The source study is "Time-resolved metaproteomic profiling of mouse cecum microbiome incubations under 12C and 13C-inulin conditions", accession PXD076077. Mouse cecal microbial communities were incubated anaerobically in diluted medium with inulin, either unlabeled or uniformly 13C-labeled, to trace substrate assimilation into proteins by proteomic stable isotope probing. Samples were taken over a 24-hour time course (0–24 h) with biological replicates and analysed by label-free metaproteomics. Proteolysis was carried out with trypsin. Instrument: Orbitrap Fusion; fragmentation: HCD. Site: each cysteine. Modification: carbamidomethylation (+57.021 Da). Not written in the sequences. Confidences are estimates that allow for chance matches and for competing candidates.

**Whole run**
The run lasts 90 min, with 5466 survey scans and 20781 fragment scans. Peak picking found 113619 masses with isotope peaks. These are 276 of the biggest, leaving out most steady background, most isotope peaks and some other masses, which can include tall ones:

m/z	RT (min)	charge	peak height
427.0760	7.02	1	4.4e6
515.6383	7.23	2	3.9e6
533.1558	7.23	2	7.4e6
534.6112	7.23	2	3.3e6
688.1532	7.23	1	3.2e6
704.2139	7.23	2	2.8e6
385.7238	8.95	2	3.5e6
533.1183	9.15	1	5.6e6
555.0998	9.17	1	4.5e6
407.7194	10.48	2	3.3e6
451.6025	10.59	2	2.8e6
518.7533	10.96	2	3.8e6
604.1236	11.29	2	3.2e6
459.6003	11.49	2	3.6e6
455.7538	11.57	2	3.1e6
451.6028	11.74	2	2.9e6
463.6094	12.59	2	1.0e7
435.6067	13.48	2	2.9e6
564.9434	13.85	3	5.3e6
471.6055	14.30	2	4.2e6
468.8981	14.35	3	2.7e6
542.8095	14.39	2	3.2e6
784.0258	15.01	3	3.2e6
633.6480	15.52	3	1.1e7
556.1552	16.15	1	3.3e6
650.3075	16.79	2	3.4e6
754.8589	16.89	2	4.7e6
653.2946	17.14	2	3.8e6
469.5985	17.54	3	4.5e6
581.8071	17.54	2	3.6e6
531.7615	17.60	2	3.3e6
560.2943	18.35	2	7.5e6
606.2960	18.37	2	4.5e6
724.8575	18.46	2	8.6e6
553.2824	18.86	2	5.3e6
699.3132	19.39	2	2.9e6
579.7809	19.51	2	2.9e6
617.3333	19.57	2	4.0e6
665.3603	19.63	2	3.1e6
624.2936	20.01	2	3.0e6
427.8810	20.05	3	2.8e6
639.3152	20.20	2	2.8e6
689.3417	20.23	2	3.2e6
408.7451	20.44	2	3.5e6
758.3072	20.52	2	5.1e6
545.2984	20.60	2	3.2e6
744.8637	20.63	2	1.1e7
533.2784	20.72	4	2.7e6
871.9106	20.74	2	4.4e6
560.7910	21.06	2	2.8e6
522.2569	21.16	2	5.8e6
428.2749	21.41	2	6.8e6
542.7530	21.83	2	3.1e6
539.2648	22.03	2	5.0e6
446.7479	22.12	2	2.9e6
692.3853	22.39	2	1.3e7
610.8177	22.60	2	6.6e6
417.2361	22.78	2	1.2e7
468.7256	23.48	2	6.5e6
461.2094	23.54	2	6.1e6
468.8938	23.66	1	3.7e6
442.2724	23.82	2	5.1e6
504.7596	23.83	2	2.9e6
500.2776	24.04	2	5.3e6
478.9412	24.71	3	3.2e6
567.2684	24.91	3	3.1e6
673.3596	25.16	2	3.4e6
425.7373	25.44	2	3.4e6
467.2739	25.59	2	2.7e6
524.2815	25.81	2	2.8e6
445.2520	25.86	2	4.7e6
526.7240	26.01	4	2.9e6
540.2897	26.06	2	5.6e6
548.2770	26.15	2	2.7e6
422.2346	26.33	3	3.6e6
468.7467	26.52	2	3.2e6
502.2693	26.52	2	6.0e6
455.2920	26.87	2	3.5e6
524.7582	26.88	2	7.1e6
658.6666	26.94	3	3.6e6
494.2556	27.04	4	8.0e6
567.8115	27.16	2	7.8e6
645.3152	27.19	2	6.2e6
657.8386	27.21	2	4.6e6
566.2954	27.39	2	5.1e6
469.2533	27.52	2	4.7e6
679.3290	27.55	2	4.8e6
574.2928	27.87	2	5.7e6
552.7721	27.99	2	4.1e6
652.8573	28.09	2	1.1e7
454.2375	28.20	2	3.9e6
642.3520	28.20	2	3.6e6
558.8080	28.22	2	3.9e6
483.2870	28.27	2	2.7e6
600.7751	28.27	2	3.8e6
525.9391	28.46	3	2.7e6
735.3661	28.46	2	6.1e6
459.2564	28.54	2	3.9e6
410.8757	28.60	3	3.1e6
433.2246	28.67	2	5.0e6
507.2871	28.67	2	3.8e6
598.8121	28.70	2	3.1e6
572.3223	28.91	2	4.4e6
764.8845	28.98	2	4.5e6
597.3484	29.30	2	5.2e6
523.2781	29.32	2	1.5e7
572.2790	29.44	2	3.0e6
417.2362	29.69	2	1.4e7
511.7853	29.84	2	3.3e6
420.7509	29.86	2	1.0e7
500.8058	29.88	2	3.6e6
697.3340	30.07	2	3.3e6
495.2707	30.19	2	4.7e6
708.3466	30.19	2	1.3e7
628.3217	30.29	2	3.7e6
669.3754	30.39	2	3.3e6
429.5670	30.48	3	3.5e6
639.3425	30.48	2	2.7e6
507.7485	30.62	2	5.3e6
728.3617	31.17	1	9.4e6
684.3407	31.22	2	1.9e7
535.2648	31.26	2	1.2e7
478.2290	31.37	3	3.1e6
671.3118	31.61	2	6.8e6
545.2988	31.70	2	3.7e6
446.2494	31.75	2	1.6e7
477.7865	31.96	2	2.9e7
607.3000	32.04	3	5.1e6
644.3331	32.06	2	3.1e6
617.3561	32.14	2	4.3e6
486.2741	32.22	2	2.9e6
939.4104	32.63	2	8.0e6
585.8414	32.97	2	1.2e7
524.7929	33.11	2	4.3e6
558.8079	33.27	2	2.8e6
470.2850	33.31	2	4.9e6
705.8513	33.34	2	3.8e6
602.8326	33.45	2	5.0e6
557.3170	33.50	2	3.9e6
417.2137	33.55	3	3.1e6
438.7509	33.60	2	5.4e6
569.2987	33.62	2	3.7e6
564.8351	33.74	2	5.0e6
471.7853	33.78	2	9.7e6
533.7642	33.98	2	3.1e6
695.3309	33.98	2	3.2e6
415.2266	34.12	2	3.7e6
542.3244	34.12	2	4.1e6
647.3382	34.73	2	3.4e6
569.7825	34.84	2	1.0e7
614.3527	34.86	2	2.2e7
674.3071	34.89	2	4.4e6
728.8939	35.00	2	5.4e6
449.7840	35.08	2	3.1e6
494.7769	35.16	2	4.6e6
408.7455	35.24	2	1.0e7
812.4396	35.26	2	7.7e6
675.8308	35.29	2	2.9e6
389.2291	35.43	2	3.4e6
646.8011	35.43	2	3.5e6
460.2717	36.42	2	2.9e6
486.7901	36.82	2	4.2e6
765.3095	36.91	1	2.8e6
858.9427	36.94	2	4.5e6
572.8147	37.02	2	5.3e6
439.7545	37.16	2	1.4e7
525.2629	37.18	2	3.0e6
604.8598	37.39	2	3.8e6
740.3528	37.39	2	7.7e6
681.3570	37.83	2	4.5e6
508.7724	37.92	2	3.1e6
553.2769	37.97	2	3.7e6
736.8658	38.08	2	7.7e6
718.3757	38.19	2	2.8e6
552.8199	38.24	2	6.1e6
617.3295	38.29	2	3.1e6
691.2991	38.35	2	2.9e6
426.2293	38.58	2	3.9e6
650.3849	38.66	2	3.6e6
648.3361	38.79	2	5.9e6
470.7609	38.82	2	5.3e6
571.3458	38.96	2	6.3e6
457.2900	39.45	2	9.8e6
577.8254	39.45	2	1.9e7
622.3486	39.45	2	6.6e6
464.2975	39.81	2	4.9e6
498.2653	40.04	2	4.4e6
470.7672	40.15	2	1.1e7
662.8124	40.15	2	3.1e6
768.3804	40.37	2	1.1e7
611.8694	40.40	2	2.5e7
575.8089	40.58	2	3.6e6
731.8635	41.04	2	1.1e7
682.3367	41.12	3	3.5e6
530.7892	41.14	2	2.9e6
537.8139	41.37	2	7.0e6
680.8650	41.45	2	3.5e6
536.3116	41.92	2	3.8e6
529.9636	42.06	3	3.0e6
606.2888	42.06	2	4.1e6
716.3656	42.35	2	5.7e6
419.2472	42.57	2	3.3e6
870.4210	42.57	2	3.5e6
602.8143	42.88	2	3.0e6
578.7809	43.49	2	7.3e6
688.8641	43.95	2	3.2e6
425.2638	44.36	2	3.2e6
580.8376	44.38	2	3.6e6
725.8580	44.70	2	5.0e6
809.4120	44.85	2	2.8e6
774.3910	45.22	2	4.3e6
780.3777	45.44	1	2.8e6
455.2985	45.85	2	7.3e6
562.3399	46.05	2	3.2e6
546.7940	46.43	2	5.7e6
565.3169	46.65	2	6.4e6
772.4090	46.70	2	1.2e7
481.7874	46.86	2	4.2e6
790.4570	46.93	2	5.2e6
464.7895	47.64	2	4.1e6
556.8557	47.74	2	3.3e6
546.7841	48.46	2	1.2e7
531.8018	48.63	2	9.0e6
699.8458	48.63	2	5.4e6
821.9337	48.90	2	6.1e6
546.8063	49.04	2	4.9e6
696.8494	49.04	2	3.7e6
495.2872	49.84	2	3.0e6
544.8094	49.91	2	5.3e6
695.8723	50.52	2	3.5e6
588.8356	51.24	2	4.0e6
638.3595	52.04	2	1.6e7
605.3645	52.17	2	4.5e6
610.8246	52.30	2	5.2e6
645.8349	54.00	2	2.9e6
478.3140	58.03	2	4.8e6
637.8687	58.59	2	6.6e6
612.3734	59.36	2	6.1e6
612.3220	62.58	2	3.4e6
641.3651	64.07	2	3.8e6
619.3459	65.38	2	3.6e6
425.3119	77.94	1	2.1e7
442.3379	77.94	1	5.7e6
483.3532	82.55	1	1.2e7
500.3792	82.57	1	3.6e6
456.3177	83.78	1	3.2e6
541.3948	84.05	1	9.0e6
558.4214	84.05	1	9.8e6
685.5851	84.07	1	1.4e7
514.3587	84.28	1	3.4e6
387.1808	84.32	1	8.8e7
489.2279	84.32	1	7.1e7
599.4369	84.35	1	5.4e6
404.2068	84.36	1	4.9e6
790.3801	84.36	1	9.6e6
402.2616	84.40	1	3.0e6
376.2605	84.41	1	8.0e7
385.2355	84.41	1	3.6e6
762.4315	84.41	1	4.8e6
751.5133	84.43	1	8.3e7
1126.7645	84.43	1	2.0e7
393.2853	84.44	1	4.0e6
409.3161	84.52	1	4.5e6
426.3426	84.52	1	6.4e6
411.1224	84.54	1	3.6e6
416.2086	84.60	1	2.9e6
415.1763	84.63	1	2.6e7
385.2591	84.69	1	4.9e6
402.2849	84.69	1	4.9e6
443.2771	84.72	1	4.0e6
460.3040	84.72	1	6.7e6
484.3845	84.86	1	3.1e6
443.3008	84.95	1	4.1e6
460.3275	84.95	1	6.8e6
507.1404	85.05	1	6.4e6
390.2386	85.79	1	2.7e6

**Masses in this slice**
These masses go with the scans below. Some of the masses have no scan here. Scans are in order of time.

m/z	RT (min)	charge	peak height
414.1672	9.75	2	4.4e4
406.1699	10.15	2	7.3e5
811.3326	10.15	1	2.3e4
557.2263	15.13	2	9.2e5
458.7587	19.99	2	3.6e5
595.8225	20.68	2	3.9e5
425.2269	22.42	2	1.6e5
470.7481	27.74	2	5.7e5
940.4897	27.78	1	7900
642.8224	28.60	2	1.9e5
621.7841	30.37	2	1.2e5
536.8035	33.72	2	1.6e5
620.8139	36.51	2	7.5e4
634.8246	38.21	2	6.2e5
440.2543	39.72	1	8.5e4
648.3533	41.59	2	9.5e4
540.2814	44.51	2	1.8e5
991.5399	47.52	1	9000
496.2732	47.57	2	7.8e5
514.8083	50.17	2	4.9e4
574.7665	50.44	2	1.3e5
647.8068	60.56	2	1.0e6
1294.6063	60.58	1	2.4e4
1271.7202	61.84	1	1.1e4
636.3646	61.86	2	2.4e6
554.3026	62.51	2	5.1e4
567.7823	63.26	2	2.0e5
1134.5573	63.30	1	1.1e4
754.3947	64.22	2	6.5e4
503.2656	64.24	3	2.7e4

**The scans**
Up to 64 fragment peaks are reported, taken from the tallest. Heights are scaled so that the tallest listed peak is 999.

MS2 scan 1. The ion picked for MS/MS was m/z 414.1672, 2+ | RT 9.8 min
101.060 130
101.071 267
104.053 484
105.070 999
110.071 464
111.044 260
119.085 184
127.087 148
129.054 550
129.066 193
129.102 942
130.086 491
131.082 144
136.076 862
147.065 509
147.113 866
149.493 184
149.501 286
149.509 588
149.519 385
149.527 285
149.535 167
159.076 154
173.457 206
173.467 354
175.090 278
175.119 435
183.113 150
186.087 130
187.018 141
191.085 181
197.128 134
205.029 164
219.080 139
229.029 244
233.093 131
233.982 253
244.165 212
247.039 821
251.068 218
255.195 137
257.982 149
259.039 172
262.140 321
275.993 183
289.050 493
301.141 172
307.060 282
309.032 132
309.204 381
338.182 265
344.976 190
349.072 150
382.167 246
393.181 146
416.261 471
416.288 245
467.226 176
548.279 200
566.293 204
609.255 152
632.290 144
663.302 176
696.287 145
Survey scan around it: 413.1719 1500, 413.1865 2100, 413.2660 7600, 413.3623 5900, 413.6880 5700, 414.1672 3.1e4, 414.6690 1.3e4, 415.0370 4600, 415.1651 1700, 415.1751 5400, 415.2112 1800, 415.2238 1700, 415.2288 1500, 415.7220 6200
Peak identities:
147.113  y(1)
262.140  y(2)
393.181  y(3)
609.255  y(5)
219.080  b(2)
129.102  y(1)-18
130.086  y(1)-17
191.085  a(2)
382.167  parent-64^2
104.053  Imm-M
Rank 1: M[Oxidation]ATDMDK
Confidence: uncertain, 55%
Could also be: none of these, uncertain, 45%

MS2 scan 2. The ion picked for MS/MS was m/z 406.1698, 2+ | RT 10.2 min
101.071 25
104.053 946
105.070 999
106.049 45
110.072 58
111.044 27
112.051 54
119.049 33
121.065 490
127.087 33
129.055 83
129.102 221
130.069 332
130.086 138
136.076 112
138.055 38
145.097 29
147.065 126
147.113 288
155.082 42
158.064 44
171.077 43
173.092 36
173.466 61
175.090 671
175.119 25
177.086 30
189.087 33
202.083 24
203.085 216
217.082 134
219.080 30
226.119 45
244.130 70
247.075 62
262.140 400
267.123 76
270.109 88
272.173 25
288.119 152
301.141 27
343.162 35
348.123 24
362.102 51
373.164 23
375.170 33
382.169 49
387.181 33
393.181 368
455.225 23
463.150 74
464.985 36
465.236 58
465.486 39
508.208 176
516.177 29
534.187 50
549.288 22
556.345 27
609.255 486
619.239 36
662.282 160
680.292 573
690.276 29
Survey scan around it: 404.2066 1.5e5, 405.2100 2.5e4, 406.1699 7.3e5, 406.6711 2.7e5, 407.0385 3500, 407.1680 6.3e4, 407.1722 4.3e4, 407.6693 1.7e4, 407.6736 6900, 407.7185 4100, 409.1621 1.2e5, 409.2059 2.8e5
Peak identities:
147.113  y(1)
262.140  y(2)
393.181  y(3)
508.208  y(4)
609.255  y(5)
680.292  y(6)
203.085  b(2)
129.102  y(1)-18
130.086  y(1)-17
244.130  y(2)-18
375.170  y(3)-18
662.282  y(6)-18
175.090  a(2)
145.097  int(AT-28)
155.082  int(AT-18)
173.092  int(AT)
189.087  int(TD-28)
217.082  int(TD)
219.080  int(DM-28)
247.075  int(DM)
270.109  int(ATD-18)
288.119  int(ATD)
348.123  int(TDM)
362.102  int(DMD)
463.150  int(TDMD)
104.053  Imm-M
Rank 1: MATDMDK
Confidence: secure, 99%

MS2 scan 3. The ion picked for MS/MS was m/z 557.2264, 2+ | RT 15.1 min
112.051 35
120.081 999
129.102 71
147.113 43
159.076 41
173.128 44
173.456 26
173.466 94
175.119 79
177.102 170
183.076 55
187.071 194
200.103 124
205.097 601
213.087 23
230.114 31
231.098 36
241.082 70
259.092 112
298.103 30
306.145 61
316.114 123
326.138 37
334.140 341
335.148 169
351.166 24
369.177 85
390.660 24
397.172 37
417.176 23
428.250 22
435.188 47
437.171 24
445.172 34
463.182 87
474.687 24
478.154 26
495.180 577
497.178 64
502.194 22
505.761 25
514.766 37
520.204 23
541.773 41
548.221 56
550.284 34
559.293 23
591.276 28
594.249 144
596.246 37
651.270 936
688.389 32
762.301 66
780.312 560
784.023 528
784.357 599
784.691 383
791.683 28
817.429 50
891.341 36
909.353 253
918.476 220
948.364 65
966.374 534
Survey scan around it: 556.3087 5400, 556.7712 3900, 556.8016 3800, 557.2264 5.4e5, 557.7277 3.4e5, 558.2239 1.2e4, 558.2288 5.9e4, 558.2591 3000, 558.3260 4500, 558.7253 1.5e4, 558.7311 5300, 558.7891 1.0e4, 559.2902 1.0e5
Peak identities:
175.119  y(1)
335.148  y(2)
495.180  y(3)
594.249  y(4)
651.270  y(5)
326.138  y(5)^2
780.312  y(6)
390.660  y(6)^2
909.353  y(7)
966.374  y(8)
205.097  b(2)
334.140  b(3)
463.182  b(4)
520.204  b(5)
478.154  y(3)-17
891.341  y(7)-18
948.364  y(8)-18
474.687  y(8)-18^2
445.172  b(4)-18
502.194  b(5)-18
177.102  a(2)
306.145  a(3)
435.188  a(4)
548.221  parent-18^2
159.076  int(GE-28)
187.071  int(GE)
231.098  int(EQ[Deamidated]-28)
241.082  int(EQ[Deamidated]-18)
259.092  int(EQ[Deamidated])
298.103  int(GEQ[Deamidated]-18)
316.114  int(GEQ[Deamidated])
120.081  Imm-F
Rank 1: FGEQ[Deamidated]GVCCR
Confidence: secure, 99%

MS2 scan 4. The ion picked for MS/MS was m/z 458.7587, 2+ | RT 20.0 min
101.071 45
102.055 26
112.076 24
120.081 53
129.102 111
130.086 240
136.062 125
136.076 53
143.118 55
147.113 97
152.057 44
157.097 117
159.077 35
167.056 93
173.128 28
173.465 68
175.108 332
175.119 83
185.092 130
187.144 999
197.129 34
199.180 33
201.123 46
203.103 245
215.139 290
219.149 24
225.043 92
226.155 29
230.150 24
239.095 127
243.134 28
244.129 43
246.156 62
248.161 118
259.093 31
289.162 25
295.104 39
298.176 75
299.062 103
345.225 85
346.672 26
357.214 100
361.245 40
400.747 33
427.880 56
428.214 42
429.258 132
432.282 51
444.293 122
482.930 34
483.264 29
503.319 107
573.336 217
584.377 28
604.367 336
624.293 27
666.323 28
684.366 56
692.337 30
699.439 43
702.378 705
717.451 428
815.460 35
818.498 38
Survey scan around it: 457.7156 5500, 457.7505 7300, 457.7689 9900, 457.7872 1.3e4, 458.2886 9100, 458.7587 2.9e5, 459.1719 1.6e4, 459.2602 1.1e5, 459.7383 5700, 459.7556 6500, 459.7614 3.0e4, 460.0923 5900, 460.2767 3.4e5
Peak identities:
175.119  y(1)
246.156  y(2)
345.225  y(3)
444.293  y(4)
573.336  y(5)
702.378  y(6)
815.460  y(7)
215.139  b(2)
684.366  y(6)-18
197.129  b(2)-18
187.144  a(2)
102.055  Imm-E
Rank 1: TLEEVVAR
Confidence: secure, 99%

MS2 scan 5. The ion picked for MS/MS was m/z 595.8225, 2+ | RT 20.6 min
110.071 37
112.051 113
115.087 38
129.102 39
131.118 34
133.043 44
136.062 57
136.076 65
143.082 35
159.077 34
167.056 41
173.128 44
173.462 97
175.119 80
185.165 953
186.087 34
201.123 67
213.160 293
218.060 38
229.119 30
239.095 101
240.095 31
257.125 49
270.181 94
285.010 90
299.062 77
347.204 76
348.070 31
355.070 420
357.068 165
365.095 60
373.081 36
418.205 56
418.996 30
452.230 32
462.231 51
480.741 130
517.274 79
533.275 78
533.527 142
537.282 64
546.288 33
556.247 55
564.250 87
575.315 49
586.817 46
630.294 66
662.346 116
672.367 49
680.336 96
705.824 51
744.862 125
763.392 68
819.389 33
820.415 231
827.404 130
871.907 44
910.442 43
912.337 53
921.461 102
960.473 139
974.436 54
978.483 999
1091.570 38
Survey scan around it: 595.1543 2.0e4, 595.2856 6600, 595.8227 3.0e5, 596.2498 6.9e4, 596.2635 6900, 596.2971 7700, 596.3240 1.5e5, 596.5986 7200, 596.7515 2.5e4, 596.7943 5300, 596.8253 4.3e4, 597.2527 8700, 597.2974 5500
Peak identities:
175.119  y(1)
347.204  y(3)
462.231  y(4)
575.315  y(5)
662.346  y(6)
763.392  y(7)
820.415  y(8)
921.461  y(9)
978.483  y(10)
1091.570  y(11)
546.288  y(11)^2
213.160  b(2)
270.181  b(3)
452.230  y(9)-18^2
960.473  y(10)-18
480.741  y(10)-18^2
537.282  y(11)-18^2
185.165  a(2)
586.817  parent-18^2
159.077  int(GT)
173.128  int(SL-28)
201.123  int(SL)
229.119  int(LD)
Rank 1: VIGTGTSLDTAR
Confidence: secure, 99%

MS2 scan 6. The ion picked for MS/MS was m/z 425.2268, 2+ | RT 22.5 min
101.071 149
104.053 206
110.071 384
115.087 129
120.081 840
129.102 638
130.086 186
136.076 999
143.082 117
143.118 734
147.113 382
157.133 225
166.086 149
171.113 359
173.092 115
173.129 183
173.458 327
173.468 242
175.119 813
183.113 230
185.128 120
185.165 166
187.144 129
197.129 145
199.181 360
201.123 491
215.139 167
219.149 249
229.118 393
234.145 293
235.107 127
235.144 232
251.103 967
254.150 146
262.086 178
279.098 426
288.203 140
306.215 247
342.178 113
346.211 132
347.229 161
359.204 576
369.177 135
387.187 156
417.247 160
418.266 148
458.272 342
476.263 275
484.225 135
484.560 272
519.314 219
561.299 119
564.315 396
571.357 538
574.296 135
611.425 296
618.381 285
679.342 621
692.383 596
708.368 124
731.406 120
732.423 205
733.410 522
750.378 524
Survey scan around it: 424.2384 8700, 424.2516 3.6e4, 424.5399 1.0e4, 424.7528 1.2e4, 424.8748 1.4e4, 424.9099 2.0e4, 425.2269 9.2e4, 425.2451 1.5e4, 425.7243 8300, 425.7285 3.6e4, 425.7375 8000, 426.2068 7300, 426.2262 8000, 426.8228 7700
Peak identities:
175.119  y(1)
417.247  y(3)
564.315  y(4)
679.342  y(5)
750.378  y(6)
171.113  b(2)
143.118  a(2)
120.081  Imm-F
Rank 1: VADFIER
Confidence: probable, 85%
Could also be: none of these, outside chance, 15%

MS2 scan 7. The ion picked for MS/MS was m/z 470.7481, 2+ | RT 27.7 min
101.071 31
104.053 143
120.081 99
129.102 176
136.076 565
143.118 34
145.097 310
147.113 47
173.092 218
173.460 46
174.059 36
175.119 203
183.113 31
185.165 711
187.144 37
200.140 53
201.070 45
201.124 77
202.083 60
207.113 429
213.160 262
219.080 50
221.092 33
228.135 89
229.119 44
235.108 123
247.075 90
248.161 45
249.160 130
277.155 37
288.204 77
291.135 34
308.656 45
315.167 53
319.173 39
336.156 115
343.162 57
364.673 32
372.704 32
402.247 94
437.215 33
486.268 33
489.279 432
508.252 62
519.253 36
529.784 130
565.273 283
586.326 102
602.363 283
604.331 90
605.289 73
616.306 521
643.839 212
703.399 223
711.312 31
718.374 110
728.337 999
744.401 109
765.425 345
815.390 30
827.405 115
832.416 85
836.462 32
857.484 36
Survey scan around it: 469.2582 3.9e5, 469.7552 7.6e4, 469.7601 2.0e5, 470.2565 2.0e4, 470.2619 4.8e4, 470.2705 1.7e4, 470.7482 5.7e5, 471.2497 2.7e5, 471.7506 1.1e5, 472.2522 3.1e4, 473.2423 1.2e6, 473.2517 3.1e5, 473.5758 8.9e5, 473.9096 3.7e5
Peak identities:
175.119  y(1)
437.215  y(3)
508.252  y(4)
565.273  y(5)
728.337  y(6)
364.673  y(6)^2
827.405  y(7)
213.160  b(2)
711.312  y(6)-17
486.268  b(5)-18
185.165  a(2)
120.081  Imm-F
136.076  Imm-Y
Rank 1: IVYGAFDR
Confidence: secure, 99%

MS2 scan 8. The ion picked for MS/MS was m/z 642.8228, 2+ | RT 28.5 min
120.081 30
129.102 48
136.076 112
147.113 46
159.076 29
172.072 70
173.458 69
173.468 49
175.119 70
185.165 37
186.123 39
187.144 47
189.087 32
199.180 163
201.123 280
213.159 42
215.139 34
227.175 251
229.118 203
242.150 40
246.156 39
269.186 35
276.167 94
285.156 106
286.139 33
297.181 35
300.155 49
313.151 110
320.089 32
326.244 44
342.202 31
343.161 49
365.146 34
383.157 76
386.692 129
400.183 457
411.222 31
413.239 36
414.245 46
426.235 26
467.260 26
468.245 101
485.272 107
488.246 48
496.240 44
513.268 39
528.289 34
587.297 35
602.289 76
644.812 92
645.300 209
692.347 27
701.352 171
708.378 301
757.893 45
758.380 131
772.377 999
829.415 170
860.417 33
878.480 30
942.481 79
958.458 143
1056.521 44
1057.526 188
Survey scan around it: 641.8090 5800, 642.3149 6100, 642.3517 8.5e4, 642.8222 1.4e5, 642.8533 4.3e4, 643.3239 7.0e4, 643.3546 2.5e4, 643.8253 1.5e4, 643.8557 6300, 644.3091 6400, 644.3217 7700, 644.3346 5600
Peak identities:
175.119  y(1)
246.156  y(2)
414.245  y(4)
528.289  y(5)
772.377  y(7)
386.692  y(7)^2
942.481  y(9)
1056.521  y(10)
229.118  b(2)
343.161  b(3)
400.183  b(4)
513.268  b(5)
708.378  y(7)-64
878.480  y(9)-64
383.157  b(4)-17
496.240  b(5)-17
201.123  a(2)
485.272  a(5)
172.072  int(NG)
285.156  int(ING)
Rank 1: DINGLPM[Oxidation]NPAAR
Confidence: secure, 99%

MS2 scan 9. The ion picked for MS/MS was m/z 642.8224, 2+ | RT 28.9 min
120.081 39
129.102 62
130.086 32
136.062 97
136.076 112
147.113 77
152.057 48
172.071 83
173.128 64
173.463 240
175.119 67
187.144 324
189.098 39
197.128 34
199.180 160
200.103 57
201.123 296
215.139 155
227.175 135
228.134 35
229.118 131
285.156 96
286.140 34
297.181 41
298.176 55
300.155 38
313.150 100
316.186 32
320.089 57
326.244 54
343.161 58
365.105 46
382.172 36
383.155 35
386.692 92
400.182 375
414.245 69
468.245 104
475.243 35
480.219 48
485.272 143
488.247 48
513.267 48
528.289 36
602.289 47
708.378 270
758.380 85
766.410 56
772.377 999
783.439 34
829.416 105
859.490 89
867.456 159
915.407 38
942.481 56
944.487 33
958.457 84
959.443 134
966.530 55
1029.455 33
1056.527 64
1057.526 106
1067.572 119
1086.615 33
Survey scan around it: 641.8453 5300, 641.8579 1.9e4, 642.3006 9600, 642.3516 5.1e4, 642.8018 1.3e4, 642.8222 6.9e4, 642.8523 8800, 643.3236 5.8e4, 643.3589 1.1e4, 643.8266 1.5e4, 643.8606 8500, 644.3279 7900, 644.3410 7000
The same precursor as scan 8 and at about the same time. Shared peaks include scan 8's b(5), y(1), y(4), y(5), y(7), y(7)^2, y(9) and y(10).
Peak identities:
175.119  y(1)
414.245  y(4)
528.289  y(5)
772.377  y(7)
386.692  y(7)^2
942.481  y(9)
1056.527  y(10)
229.118  b(2)
343.161  b(3)
400.182  b(4)
513.267  b(5)
708.378  y(7)-64
382.172  b(4)-18
383.155  b(4)-17
201.123  a(2)
485.272  a(5)
285.156  int(ING)
Rank 1: DINGLPM[Oxidation]NPAAR
Confidence: secure, 99%

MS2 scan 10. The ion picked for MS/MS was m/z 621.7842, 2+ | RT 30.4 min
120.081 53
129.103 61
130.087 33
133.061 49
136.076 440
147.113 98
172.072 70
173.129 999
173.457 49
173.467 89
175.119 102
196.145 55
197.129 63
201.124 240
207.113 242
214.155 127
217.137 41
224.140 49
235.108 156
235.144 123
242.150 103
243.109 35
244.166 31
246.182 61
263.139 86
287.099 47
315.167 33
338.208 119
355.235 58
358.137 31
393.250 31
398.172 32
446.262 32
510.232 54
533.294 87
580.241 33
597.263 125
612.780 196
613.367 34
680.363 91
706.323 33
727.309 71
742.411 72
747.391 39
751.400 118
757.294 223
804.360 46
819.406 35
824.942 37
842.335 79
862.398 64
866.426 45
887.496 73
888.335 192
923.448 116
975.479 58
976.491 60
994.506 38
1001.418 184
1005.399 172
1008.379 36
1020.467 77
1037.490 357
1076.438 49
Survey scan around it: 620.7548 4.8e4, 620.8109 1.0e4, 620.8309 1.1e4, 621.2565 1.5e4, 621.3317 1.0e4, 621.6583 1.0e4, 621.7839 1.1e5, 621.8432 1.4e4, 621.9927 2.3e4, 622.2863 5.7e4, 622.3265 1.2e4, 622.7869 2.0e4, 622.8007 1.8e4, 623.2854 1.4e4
Peak identities:
175.119  y(1)
510.232  y(4)
597.263  y(5)
757.294  y(6)
888.335  y(7)
1001.418  y(8)
242.150  b(2)
355.235  b(3)
580.241  y(5)-17
224.140  b(2)-18
338.208  b(3)-17
214.155  a(2)
612.780  parent-18^2
136.076  Imm-Y
Rank 1: QLLMCSGYDR
Confidence: secure, 99%
Probably mixed in: YAYDFCDTGK (2+), giving y(1) 147.113, b(2) 235.108, b(3) 398.172, y(6) 727.309, y(7) 842.335, y(8) 1005.399, y(9) 1076.438

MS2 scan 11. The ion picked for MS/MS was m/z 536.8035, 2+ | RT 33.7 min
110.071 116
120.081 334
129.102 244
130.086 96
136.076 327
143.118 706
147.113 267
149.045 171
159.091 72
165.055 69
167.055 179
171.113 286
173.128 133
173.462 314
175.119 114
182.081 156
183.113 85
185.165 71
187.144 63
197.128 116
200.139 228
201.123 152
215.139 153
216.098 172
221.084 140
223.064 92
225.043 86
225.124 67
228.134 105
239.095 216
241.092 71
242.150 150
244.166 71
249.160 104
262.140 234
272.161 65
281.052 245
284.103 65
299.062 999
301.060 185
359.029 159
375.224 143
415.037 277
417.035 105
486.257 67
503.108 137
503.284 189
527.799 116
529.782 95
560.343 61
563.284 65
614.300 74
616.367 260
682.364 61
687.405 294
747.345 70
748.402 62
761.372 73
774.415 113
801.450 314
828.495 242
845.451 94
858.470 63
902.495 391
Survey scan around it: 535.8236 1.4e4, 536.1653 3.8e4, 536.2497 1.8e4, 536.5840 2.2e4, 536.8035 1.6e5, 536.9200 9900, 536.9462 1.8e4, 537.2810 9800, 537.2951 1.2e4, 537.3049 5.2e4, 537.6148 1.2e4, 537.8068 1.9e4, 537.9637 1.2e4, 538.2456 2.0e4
Peak identities:
147.113  y(1)
262.140  y(2)
375.224  y(3)
503.284  y(4)
616.367  y(5)
687.405  y(6)
801.450  y(7)
902.495  y(8)
171.113  b(2)
272.161  b(3)
129.102  y(1)-18
130.086  y(1)-17
486.257  y(4)-17
143.118  a(2)
244.166  a(3)
527.799  parent-18^2
Rank 1: GLTNALQIDK
Confidence: secure, 99%

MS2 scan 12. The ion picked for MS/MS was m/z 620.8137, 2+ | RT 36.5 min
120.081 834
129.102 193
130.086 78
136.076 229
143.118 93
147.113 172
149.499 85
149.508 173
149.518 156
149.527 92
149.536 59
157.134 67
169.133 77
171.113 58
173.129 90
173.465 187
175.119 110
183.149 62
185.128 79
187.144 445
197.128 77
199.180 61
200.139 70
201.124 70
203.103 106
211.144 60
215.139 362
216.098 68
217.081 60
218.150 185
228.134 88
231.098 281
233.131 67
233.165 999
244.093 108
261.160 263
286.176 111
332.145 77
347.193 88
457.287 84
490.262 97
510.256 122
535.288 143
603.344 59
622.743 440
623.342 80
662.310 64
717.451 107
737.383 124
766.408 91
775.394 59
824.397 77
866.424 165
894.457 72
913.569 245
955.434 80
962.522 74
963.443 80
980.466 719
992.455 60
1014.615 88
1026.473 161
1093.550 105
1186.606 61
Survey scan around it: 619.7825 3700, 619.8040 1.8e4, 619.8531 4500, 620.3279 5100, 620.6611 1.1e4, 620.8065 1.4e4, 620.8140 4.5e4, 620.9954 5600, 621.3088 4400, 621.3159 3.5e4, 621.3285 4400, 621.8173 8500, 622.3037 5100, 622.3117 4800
Peak identities:
147.113  y(1)
218.150  y(2)
347.193  y(3)
510.256  y(4)
623.342  y(5)
737.383  y(6)
866.424  y(7)
980.466  y(8)
1093.550  y(9)
261.160  b(2)
129.102  y(1)-18
130.086  y(1)-17
200.139  y(2)-18
201.124  y(2)-17
963.443  y(8)-17
233.165  a(2)
216.098  int(NE-28)
228.134  int(LN)
244.093  int(NE)
120.081  Imm-F
136.076  Imm-Y
Rank 1: FLNENLYEAK
Confidence: secure, 99%

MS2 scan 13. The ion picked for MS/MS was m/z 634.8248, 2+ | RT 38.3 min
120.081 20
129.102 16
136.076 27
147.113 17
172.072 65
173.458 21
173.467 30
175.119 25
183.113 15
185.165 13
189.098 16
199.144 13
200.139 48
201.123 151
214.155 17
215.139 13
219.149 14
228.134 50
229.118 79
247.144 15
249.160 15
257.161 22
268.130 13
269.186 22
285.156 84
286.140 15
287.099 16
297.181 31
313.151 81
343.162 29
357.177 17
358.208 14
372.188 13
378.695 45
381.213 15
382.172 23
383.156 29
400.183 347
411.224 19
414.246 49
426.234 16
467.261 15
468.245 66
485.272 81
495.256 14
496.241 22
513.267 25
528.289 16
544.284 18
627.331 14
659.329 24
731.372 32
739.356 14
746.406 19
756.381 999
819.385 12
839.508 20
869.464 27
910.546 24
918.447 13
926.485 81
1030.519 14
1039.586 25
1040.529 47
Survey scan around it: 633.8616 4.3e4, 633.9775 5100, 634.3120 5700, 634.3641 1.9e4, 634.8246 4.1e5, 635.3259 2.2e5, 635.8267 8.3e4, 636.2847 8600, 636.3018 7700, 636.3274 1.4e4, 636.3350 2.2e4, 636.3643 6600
Against scan 9, this peptide measures about 16.00 Da lighter. Recurring here: scan 9's b(2), b(3), b(4), b(5), y(1), y(4) and y(5). Shifted by that mass, divided by the ion's charge: scan 9's y(7) to 756.381, y(7)^2 to 378.695, y(9) to 926.485, y(10) to 1040.529.
Peak identities:
175.119  y(1)
414.246  y(4)
528.289  y(5)
659.329  y(6)
756.381  y(7)
378.695  y(7)^2
869.464  y(8)
926.485  y(9)
1040.529  y(10)
229.118  b(2)
343.162  b(3)
400.183  b(4)
513.267  b(5)
739.356  y(7)-17
382.172  b(4)-18
383.156  b(4)-17
495.256  b(5)-18
496.241  b(5)-17
201.123  a(2)
372.188  a(4)
485.272  a(5)
172.072  int(NG)
200.139  int(IN-28)
228.134  int(IN)
285.156  int(ING)
Rank 1: DINGLPMNPAAR
Confidence: secure, 99%

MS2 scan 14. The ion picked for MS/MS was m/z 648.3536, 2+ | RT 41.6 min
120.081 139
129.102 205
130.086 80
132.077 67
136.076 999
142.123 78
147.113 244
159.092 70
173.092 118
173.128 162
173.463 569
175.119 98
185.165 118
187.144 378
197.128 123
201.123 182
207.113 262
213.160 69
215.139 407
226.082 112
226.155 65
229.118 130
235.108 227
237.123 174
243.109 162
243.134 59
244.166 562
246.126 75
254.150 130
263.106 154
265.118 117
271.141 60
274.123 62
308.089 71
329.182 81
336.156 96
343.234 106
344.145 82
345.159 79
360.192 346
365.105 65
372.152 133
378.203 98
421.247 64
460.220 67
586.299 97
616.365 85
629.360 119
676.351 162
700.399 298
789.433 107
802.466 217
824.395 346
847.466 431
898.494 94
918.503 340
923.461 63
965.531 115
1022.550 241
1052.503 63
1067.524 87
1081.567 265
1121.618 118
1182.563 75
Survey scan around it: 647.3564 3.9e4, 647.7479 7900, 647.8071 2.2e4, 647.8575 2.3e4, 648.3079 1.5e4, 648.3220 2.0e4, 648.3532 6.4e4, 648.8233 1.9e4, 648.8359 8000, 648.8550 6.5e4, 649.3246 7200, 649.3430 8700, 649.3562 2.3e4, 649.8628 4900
Peak identities:
147.113  y(1)
244.166  y(2)
343.234  y(3)
629.360  y(6)
700.399  y(7)
847.466  y(8)
918.503  y(9)
1081.567  y(10)
215.139  b(2)
378.203  b(3)
129.102  y(1)-18
130.086  y(1)-17
226.155  y(2)-18
197.128  b(2)-18
360.192  b(3)-18
187.144  a(2)
173.092  int(AT)
173.128  int(TV-28)
201.123  int(TV)
207.113  int(YA-28)
235.108  int(YA)
237.123  int(TY-28)
265.118  int(TY)
336.156  int(TYA)
120.081  Imm-F
136.076  Imm-Y
Rank 1: LTYAFANATVPK
Confidence: secure, 99%

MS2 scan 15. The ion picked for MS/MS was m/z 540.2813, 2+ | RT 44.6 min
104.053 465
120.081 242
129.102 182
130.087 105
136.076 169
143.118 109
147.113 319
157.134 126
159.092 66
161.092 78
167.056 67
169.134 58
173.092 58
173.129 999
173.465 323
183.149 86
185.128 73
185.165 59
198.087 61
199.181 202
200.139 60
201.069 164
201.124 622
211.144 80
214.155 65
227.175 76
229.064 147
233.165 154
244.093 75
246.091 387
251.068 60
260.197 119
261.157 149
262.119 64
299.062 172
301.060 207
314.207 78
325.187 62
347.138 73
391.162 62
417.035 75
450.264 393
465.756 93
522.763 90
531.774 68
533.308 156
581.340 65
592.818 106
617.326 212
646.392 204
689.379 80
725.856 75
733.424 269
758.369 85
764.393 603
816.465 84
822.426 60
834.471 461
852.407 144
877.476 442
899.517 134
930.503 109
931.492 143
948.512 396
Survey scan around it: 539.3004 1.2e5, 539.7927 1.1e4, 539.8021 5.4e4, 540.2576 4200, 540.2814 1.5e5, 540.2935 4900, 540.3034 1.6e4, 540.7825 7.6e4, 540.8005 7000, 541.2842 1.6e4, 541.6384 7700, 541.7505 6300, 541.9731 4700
Peak identities:
147.113  y(1)
260.197  y(2)
533.308  y(4)
646.392  y(5)
733.424  y(6)
834.471  y(7)
948.512  y(8)
246.091  b(2)
347.138  b(3)
129.102  y(1)-18
130.087  y(1)-17
816.465  y(7)-18
930.503  y(8)-18
931.492  y(8)-17
465.756  y(8)-18^2
229.064  b(2)-17
104.053  Imm-M
159.092  Imm-W
Rank 1: MNTSLSWIK
Confidence: secure, 99%

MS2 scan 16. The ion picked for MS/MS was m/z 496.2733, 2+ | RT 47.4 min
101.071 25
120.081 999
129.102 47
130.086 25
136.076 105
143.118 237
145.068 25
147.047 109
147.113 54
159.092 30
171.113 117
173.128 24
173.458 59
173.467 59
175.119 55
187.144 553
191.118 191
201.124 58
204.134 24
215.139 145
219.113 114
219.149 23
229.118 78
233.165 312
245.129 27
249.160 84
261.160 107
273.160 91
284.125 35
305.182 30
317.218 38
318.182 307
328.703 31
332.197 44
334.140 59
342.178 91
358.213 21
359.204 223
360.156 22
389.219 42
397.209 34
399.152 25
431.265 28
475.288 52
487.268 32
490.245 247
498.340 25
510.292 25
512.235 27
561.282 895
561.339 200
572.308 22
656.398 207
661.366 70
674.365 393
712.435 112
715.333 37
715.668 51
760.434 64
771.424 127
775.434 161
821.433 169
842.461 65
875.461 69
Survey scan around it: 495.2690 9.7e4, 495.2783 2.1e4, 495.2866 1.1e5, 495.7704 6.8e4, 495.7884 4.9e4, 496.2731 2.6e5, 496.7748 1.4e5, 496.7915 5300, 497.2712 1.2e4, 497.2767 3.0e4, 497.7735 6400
Peak identities:
175.119  y(1)
359.204  y(3)
490.245  y(4)
561.282  y(5)
674.365  y(6)
821.433  y(7)
171.113  b(2)
318.182  b(3)
431.265  b(4)
342.178  y(3)-17
143.118  a(2)
487.268  parent-18^2
233.165  int(LF-28)
261.160  int(LF)
332.197  int(FIA)
120.081  Imm-F
Rank 1: GLFIAMPSR
Confidence: probable, 95%

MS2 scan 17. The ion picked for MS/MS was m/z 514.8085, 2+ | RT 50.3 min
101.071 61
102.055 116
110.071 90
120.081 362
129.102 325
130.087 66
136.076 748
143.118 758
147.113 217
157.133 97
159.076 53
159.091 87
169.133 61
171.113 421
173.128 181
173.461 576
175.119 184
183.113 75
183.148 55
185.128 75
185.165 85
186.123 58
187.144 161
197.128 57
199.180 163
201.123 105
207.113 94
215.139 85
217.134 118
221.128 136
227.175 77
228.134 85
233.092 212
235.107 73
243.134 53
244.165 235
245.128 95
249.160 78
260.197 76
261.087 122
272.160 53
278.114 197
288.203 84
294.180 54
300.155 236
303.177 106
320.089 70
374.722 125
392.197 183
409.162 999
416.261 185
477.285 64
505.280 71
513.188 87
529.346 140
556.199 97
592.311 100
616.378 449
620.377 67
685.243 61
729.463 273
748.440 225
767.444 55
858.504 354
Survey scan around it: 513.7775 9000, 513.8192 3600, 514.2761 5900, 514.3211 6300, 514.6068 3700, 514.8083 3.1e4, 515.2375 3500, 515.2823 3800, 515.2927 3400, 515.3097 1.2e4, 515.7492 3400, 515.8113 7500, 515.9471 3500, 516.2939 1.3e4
Peak identities:
175.119  y(1)
303.177  y(2)
416.261  y(3)
529.346  y(4)
616.378  y(5)
729.463  y(6)
858.504  y(7)
171.113  b(2)
300.155  b(3)
143.118  a(2)
272.160  a(3)
101.071  Imm-Q
102.055  Imm-E
Rank 1: GIELSLLQR
Confidence: secure, 99%

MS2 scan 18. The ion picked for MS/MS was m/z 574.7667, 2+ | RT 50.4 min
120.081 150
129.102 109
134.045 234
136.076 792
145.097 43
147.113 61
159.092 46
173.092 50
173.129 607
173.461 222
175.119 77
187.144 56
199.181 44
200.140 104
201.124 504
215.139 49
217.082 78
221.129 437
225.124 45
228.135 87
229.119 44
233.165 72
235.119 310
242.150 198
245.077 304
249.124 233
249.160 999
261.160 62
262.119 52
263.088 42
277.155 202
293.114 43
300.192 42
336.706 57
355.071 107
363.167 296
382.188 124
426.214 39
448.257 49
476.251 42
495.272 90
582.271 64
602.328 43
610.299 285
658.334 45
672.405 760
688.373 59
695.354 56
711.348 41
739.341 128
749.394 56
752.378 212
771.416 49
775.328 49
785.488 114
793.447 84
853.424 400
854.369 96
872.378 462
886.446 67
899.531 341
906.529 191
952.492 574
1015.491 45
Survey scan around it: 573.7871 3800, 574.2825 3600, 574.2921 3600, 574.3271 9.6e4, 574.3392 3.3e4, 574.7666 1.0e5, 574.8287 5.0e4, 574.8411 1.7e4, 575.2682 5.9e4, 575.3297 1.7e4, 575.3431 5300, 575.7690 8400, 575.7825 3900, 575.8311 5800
Peak identities:
134.045  y(1)
263.088  y(2)
775.328  y(6)
872.378  y(7)
277.155  b(2)
658.334  b(5)
771.416  b(6)
886.446  b(7)
1015.491  b(8)
245.077  y(2)-18
854.369  y(7)-18
249.160  a(2)
382.188  int(PHF)
495.272  int(LPHF)
610.299  int(PHFLD)
739.341  int(PHFLDE)
120.081  Imm-F
136.076  Imm-Y
Rank 1: YLPHFLDED
Confidence: secure, 99%

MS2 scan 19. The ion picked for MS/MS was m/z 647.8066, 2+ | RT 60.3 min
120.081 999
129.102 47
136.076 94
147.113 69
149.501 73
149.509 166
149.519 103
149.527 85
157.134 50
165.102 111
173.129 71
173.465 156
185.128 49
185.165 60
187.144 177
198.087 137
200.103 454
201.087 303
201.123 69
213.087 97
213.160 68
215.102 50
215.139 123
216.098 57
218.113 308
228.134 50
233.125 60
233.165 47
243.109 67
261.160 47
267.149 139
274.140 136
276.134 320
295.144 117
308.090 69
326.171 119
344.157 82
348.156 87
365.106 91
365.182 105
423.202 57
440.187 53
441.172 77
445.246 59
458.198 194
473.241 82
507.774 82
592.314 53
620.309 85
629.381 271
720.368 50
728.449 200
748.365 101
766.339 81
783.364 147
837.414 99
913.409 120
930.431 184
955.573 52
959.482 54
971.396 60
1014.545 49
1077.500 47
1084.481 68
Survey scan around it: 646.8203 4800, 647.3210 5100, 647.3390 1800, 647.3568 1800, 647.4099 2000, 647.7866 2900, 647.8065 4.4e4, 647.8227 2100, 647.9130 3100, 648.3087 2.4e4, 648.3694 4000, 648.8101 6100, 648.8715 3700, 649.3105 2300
Peak identities:
218.113  y(2)
365.182  y(3)
837.414  y(7)
216.098  b(3)
344.157  b(4)
458.198  b(5)
783.364  b(8)
930.431  b(9)
1077.500  b(10)
200.103  y(2)-18
201.087  y(2)-17
348.156  y(3)-17
198.087  b(3)-18
440.187  b(5)-18
441.172  b(5)-17
766.339  b(8)-17
913.409  b(9)-17
326.171  int(PDI)
423.202  int(FFQ)
473.241  int(PDIF)
620.309  int(PDIFF)
748.365  int(PDIFFQ)
120.081  Imm-F
Rank 1: GSAQNPDIFFQA
Confidence: secure, 99%

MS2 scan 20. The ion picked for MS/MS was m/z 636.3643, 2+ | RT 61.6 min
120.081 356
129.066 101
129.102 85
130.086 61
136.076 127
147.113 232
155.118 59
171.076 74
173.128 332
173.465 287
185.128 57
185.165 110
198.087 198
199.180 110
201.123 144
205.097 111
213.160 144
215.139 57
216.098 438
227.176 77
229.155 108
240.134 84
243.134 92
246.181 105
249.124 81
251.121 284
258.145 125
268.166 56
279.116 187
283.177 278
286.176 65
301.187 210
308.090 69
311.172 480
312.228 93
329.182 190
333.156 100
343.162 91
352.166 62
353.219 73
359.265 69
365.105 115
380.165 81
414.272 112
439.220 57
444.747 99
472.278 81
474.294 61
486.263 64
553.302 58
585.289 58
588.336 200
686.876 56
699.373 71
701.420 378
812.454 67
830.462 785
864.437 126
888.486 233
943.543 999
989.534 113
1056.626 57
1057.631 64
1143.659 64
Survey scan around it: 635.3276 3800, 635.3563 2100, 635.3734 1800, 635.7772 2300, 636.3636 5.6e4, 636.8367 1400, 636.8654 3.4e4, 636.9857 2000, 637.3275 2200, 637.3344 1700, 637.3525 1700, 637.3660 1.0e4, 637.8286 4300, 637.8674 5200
Peak identities:
147.113  y(1)
246.181  y(2)
359.265  y(3)
474.294  y(4)
588.336  y(5)
701.420  y(6)
830.462  y(7)
943.543  y(8)
472.278  y(8)^2
1056.626  y(9)
1143.659  y(10)
129.066  b(2)
216.098  b(3)
329.182  b(4)
129.102  y(1)-18
130.086  y(1)-17
229.155  y(2)-17
812.454  y(7)-18
198.087  b(3)-18
311.172  b(4)-18
553.302  b(6)-18
301.187  a(4)
173.128  int(SI-28)
185.165  int(LV-28)
199.180  int(IL-28)
201.123  int(SI)
213.160  int(LV)
215.139  int(LE-28)
227.176  int(IL)
243.134  int(LE)
343.162  int(LND)
1057.631  y(9) isotope
Rank 1: GASILELNDLVK
Confidence: secure, 99%

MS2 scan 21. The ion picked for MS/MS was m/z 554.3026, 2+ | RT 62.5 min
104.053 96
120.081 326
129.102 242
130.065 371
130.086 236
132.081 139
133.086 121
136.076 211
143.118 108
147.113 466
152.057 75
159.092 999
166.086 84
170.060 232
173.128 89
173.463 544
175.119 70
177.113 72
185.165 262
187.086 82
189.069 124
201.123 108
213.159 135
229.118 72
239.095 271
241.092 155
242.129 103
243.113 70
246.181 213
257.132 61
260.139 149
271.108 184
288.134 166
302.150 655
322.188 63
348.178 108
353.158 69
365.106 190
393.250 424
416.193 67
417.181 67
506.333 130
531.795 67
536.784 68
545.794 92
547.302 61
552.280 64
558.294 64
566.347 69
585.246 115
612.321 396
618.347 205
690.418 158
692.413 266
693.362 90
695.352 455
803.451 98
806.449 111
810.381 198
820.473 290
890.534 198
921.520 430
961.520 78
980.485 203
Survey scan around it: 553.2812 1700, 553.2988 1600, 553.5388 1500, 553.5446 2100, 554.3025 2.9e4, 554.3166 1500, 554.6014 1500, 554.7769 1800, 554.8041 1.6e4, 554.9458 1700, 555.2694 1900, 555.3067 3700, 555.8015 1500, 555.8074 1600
Peak identities:
147.113  y(1)
246.181  y(2)
393.250  y(3)
506.333  y(4)
692.413  y(5)
820.473  y(6)
921.520  y(7)
288.134  b(2)
416.193  b(3)
129.102  y(1)-18
130.086  y(1)-17
803.451  y(6)-17
585.246  b(4)-17
260.139  a(2)
545.794  parent-17^2
120.081  Imm-F
159.092  Imm-W
Rank 1: WTQWIFVK
Confidence: secure, 99%

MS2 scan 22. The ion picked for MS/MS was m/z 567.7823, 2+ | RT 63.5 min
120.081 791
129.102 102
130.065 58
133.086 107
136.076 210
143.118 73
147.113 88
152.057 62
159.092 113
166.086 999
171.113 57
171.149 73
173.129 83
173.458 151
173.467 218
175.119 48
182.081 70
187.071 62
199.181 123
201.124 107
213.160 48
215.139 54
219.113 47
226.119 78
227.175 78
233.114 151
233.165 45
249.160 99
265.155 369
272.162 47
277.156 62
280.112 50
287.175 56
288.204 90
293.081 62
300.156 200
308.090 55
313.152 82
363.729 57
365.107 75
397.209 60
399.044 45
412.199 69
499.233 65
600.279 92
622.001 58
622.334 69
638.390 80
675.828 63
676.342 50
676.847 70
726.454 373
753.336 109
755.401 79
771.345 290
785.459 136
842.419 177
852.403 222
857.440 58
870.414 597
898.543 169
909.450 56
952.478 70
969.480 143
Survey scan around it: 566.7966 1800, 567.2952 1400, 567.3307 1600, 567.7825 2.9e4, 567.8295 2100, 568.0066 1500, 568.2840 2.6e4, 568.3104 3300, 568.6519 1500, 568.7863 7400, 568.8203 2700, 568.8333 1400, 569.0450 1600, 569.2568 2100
Peak identities:
166.086  y(1)
265.155  y(2)
313.152  b(3)
499.233  b(4)
600.279  b(5)
771.345  b(8)
870.414  b(9)
969.480  b(10)
753.336  b(8)-18
852.403  b(9)-18
842.419  a(9)
226.119  int(PQ)
412.199  int(PQW)
120.081  Imm-F
159.092  Imm-W
Rank 1: SPQWTGGGVVF
Confidence: secure, 99%

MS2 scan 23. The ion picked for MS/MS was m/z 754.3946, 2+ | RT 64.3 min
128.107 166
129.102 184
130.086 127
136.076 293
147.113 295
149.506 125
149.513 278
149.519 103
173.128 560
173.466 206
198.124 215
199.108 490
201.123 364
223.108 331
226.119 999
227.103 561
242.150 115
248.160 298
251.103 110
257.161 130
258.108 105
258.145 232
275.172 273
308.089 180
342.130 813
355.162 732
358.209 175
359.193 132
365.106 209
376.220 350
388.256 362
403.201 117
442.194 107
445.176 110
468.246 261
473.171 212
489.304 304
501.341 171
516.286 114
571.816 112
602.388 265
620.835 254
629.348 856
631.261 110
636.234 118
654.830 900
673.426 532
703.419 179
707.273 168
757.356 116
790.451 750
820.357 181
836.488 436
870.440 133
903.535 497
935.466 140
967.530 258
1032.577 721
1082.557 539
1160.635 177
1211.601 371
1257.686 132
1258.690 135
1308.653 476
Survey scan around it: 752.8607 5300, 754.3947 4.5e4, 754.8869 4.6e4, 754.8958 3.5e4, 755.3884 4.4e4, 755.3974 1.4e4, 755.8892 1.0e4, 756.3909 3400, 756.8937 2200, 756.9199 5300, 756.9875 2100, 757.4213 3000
Peak identities:
147.113  y(1)
275.172  y(2)
388.256  y(3)
501.341  y(4)
703.419  y(6)
790.451  y(7)
903.535  y(8)
1032.577  y(9)
1160.635  y(10)
1257.686  y(11)
629.348  y(11)^2
251.103  b(2)
129.102  y(1)-18
130.086  y(1)-17
257.161  y(2)-18
258.145  y(2)-17
571.816  y(10)-18^2
620.835  y(11)-17^2
223.108  a(2)
355.162  int(PQE)
403.201  int(ISAM)
442.194  int(SPQE)
468.246  int(PQEI)
136.076  Imm-Y
1258.690  y(11) isotope
Rank 1: YSPQEISAMILQK
Confidence: secure, 99%
Probably mixed in: VTPEDMYALIQTK (2+), giving b(2) 201.123, y(2) 248.160, y(3) 376.220, y(4) 489.304, y(5) 602.388, y(6) 673.426, y(7) 836.488, y(8) 967.530, y(9) 1082.557, y(10) 1211.601, y(11) 1308.653

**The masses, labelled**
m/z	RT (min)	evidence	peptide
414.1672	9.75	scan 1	M[Oxidation]ATDMDK (uncertain)
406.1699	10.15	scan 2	MATDMDK
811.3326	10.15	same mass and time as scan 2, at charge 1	MATDMDK
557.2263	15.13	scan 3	FGEQ[Deamidated]GVCCR
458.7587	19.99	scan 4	TLEEVVAR
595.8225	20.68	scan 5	VIGTGTSLDTAR
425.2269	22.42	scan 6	VADFIER
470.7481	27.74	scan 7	IVYGAFDR
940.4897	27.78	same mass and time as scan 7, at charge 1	IVYGAFDR
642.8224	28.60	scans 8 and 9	DINGLPM[Oxidation]NPAAR
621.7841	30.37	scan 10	QLLMCSGYDR
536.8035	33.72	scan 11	GLTNALQIDK
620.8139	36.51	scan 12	FLNENLYEAK
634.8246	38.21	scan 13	DINGLPMNPAAR
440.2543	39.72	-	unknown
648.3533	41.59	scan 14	LTYAFANATVPK
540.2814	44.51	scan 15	MNTSLSWIK
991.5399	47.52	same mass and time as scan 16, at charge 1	GLFIAMPSR
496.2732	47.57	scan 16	GLFIAMPSR
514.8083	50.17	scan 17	GIELSLLQR
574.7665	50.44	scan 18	YLPHFLDED
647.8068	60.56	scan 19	GSAQNPDIFFQA
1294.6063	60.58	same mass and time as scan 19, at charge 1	GSAQNPDIFFQA
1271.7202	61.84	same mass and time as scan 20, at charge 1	GASILELNDLVK
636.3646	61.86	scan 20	GASILELNDLVK
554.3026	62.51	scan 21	WTQWIFVK
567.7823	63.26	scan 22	SPQWTGGGVVF
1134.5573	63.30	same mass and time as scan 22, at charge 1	SPQWTGGGVVF
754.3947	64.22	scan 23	YSPQEISAMILQK
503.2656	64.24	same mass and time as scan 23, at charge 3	YSPQEISAMILQK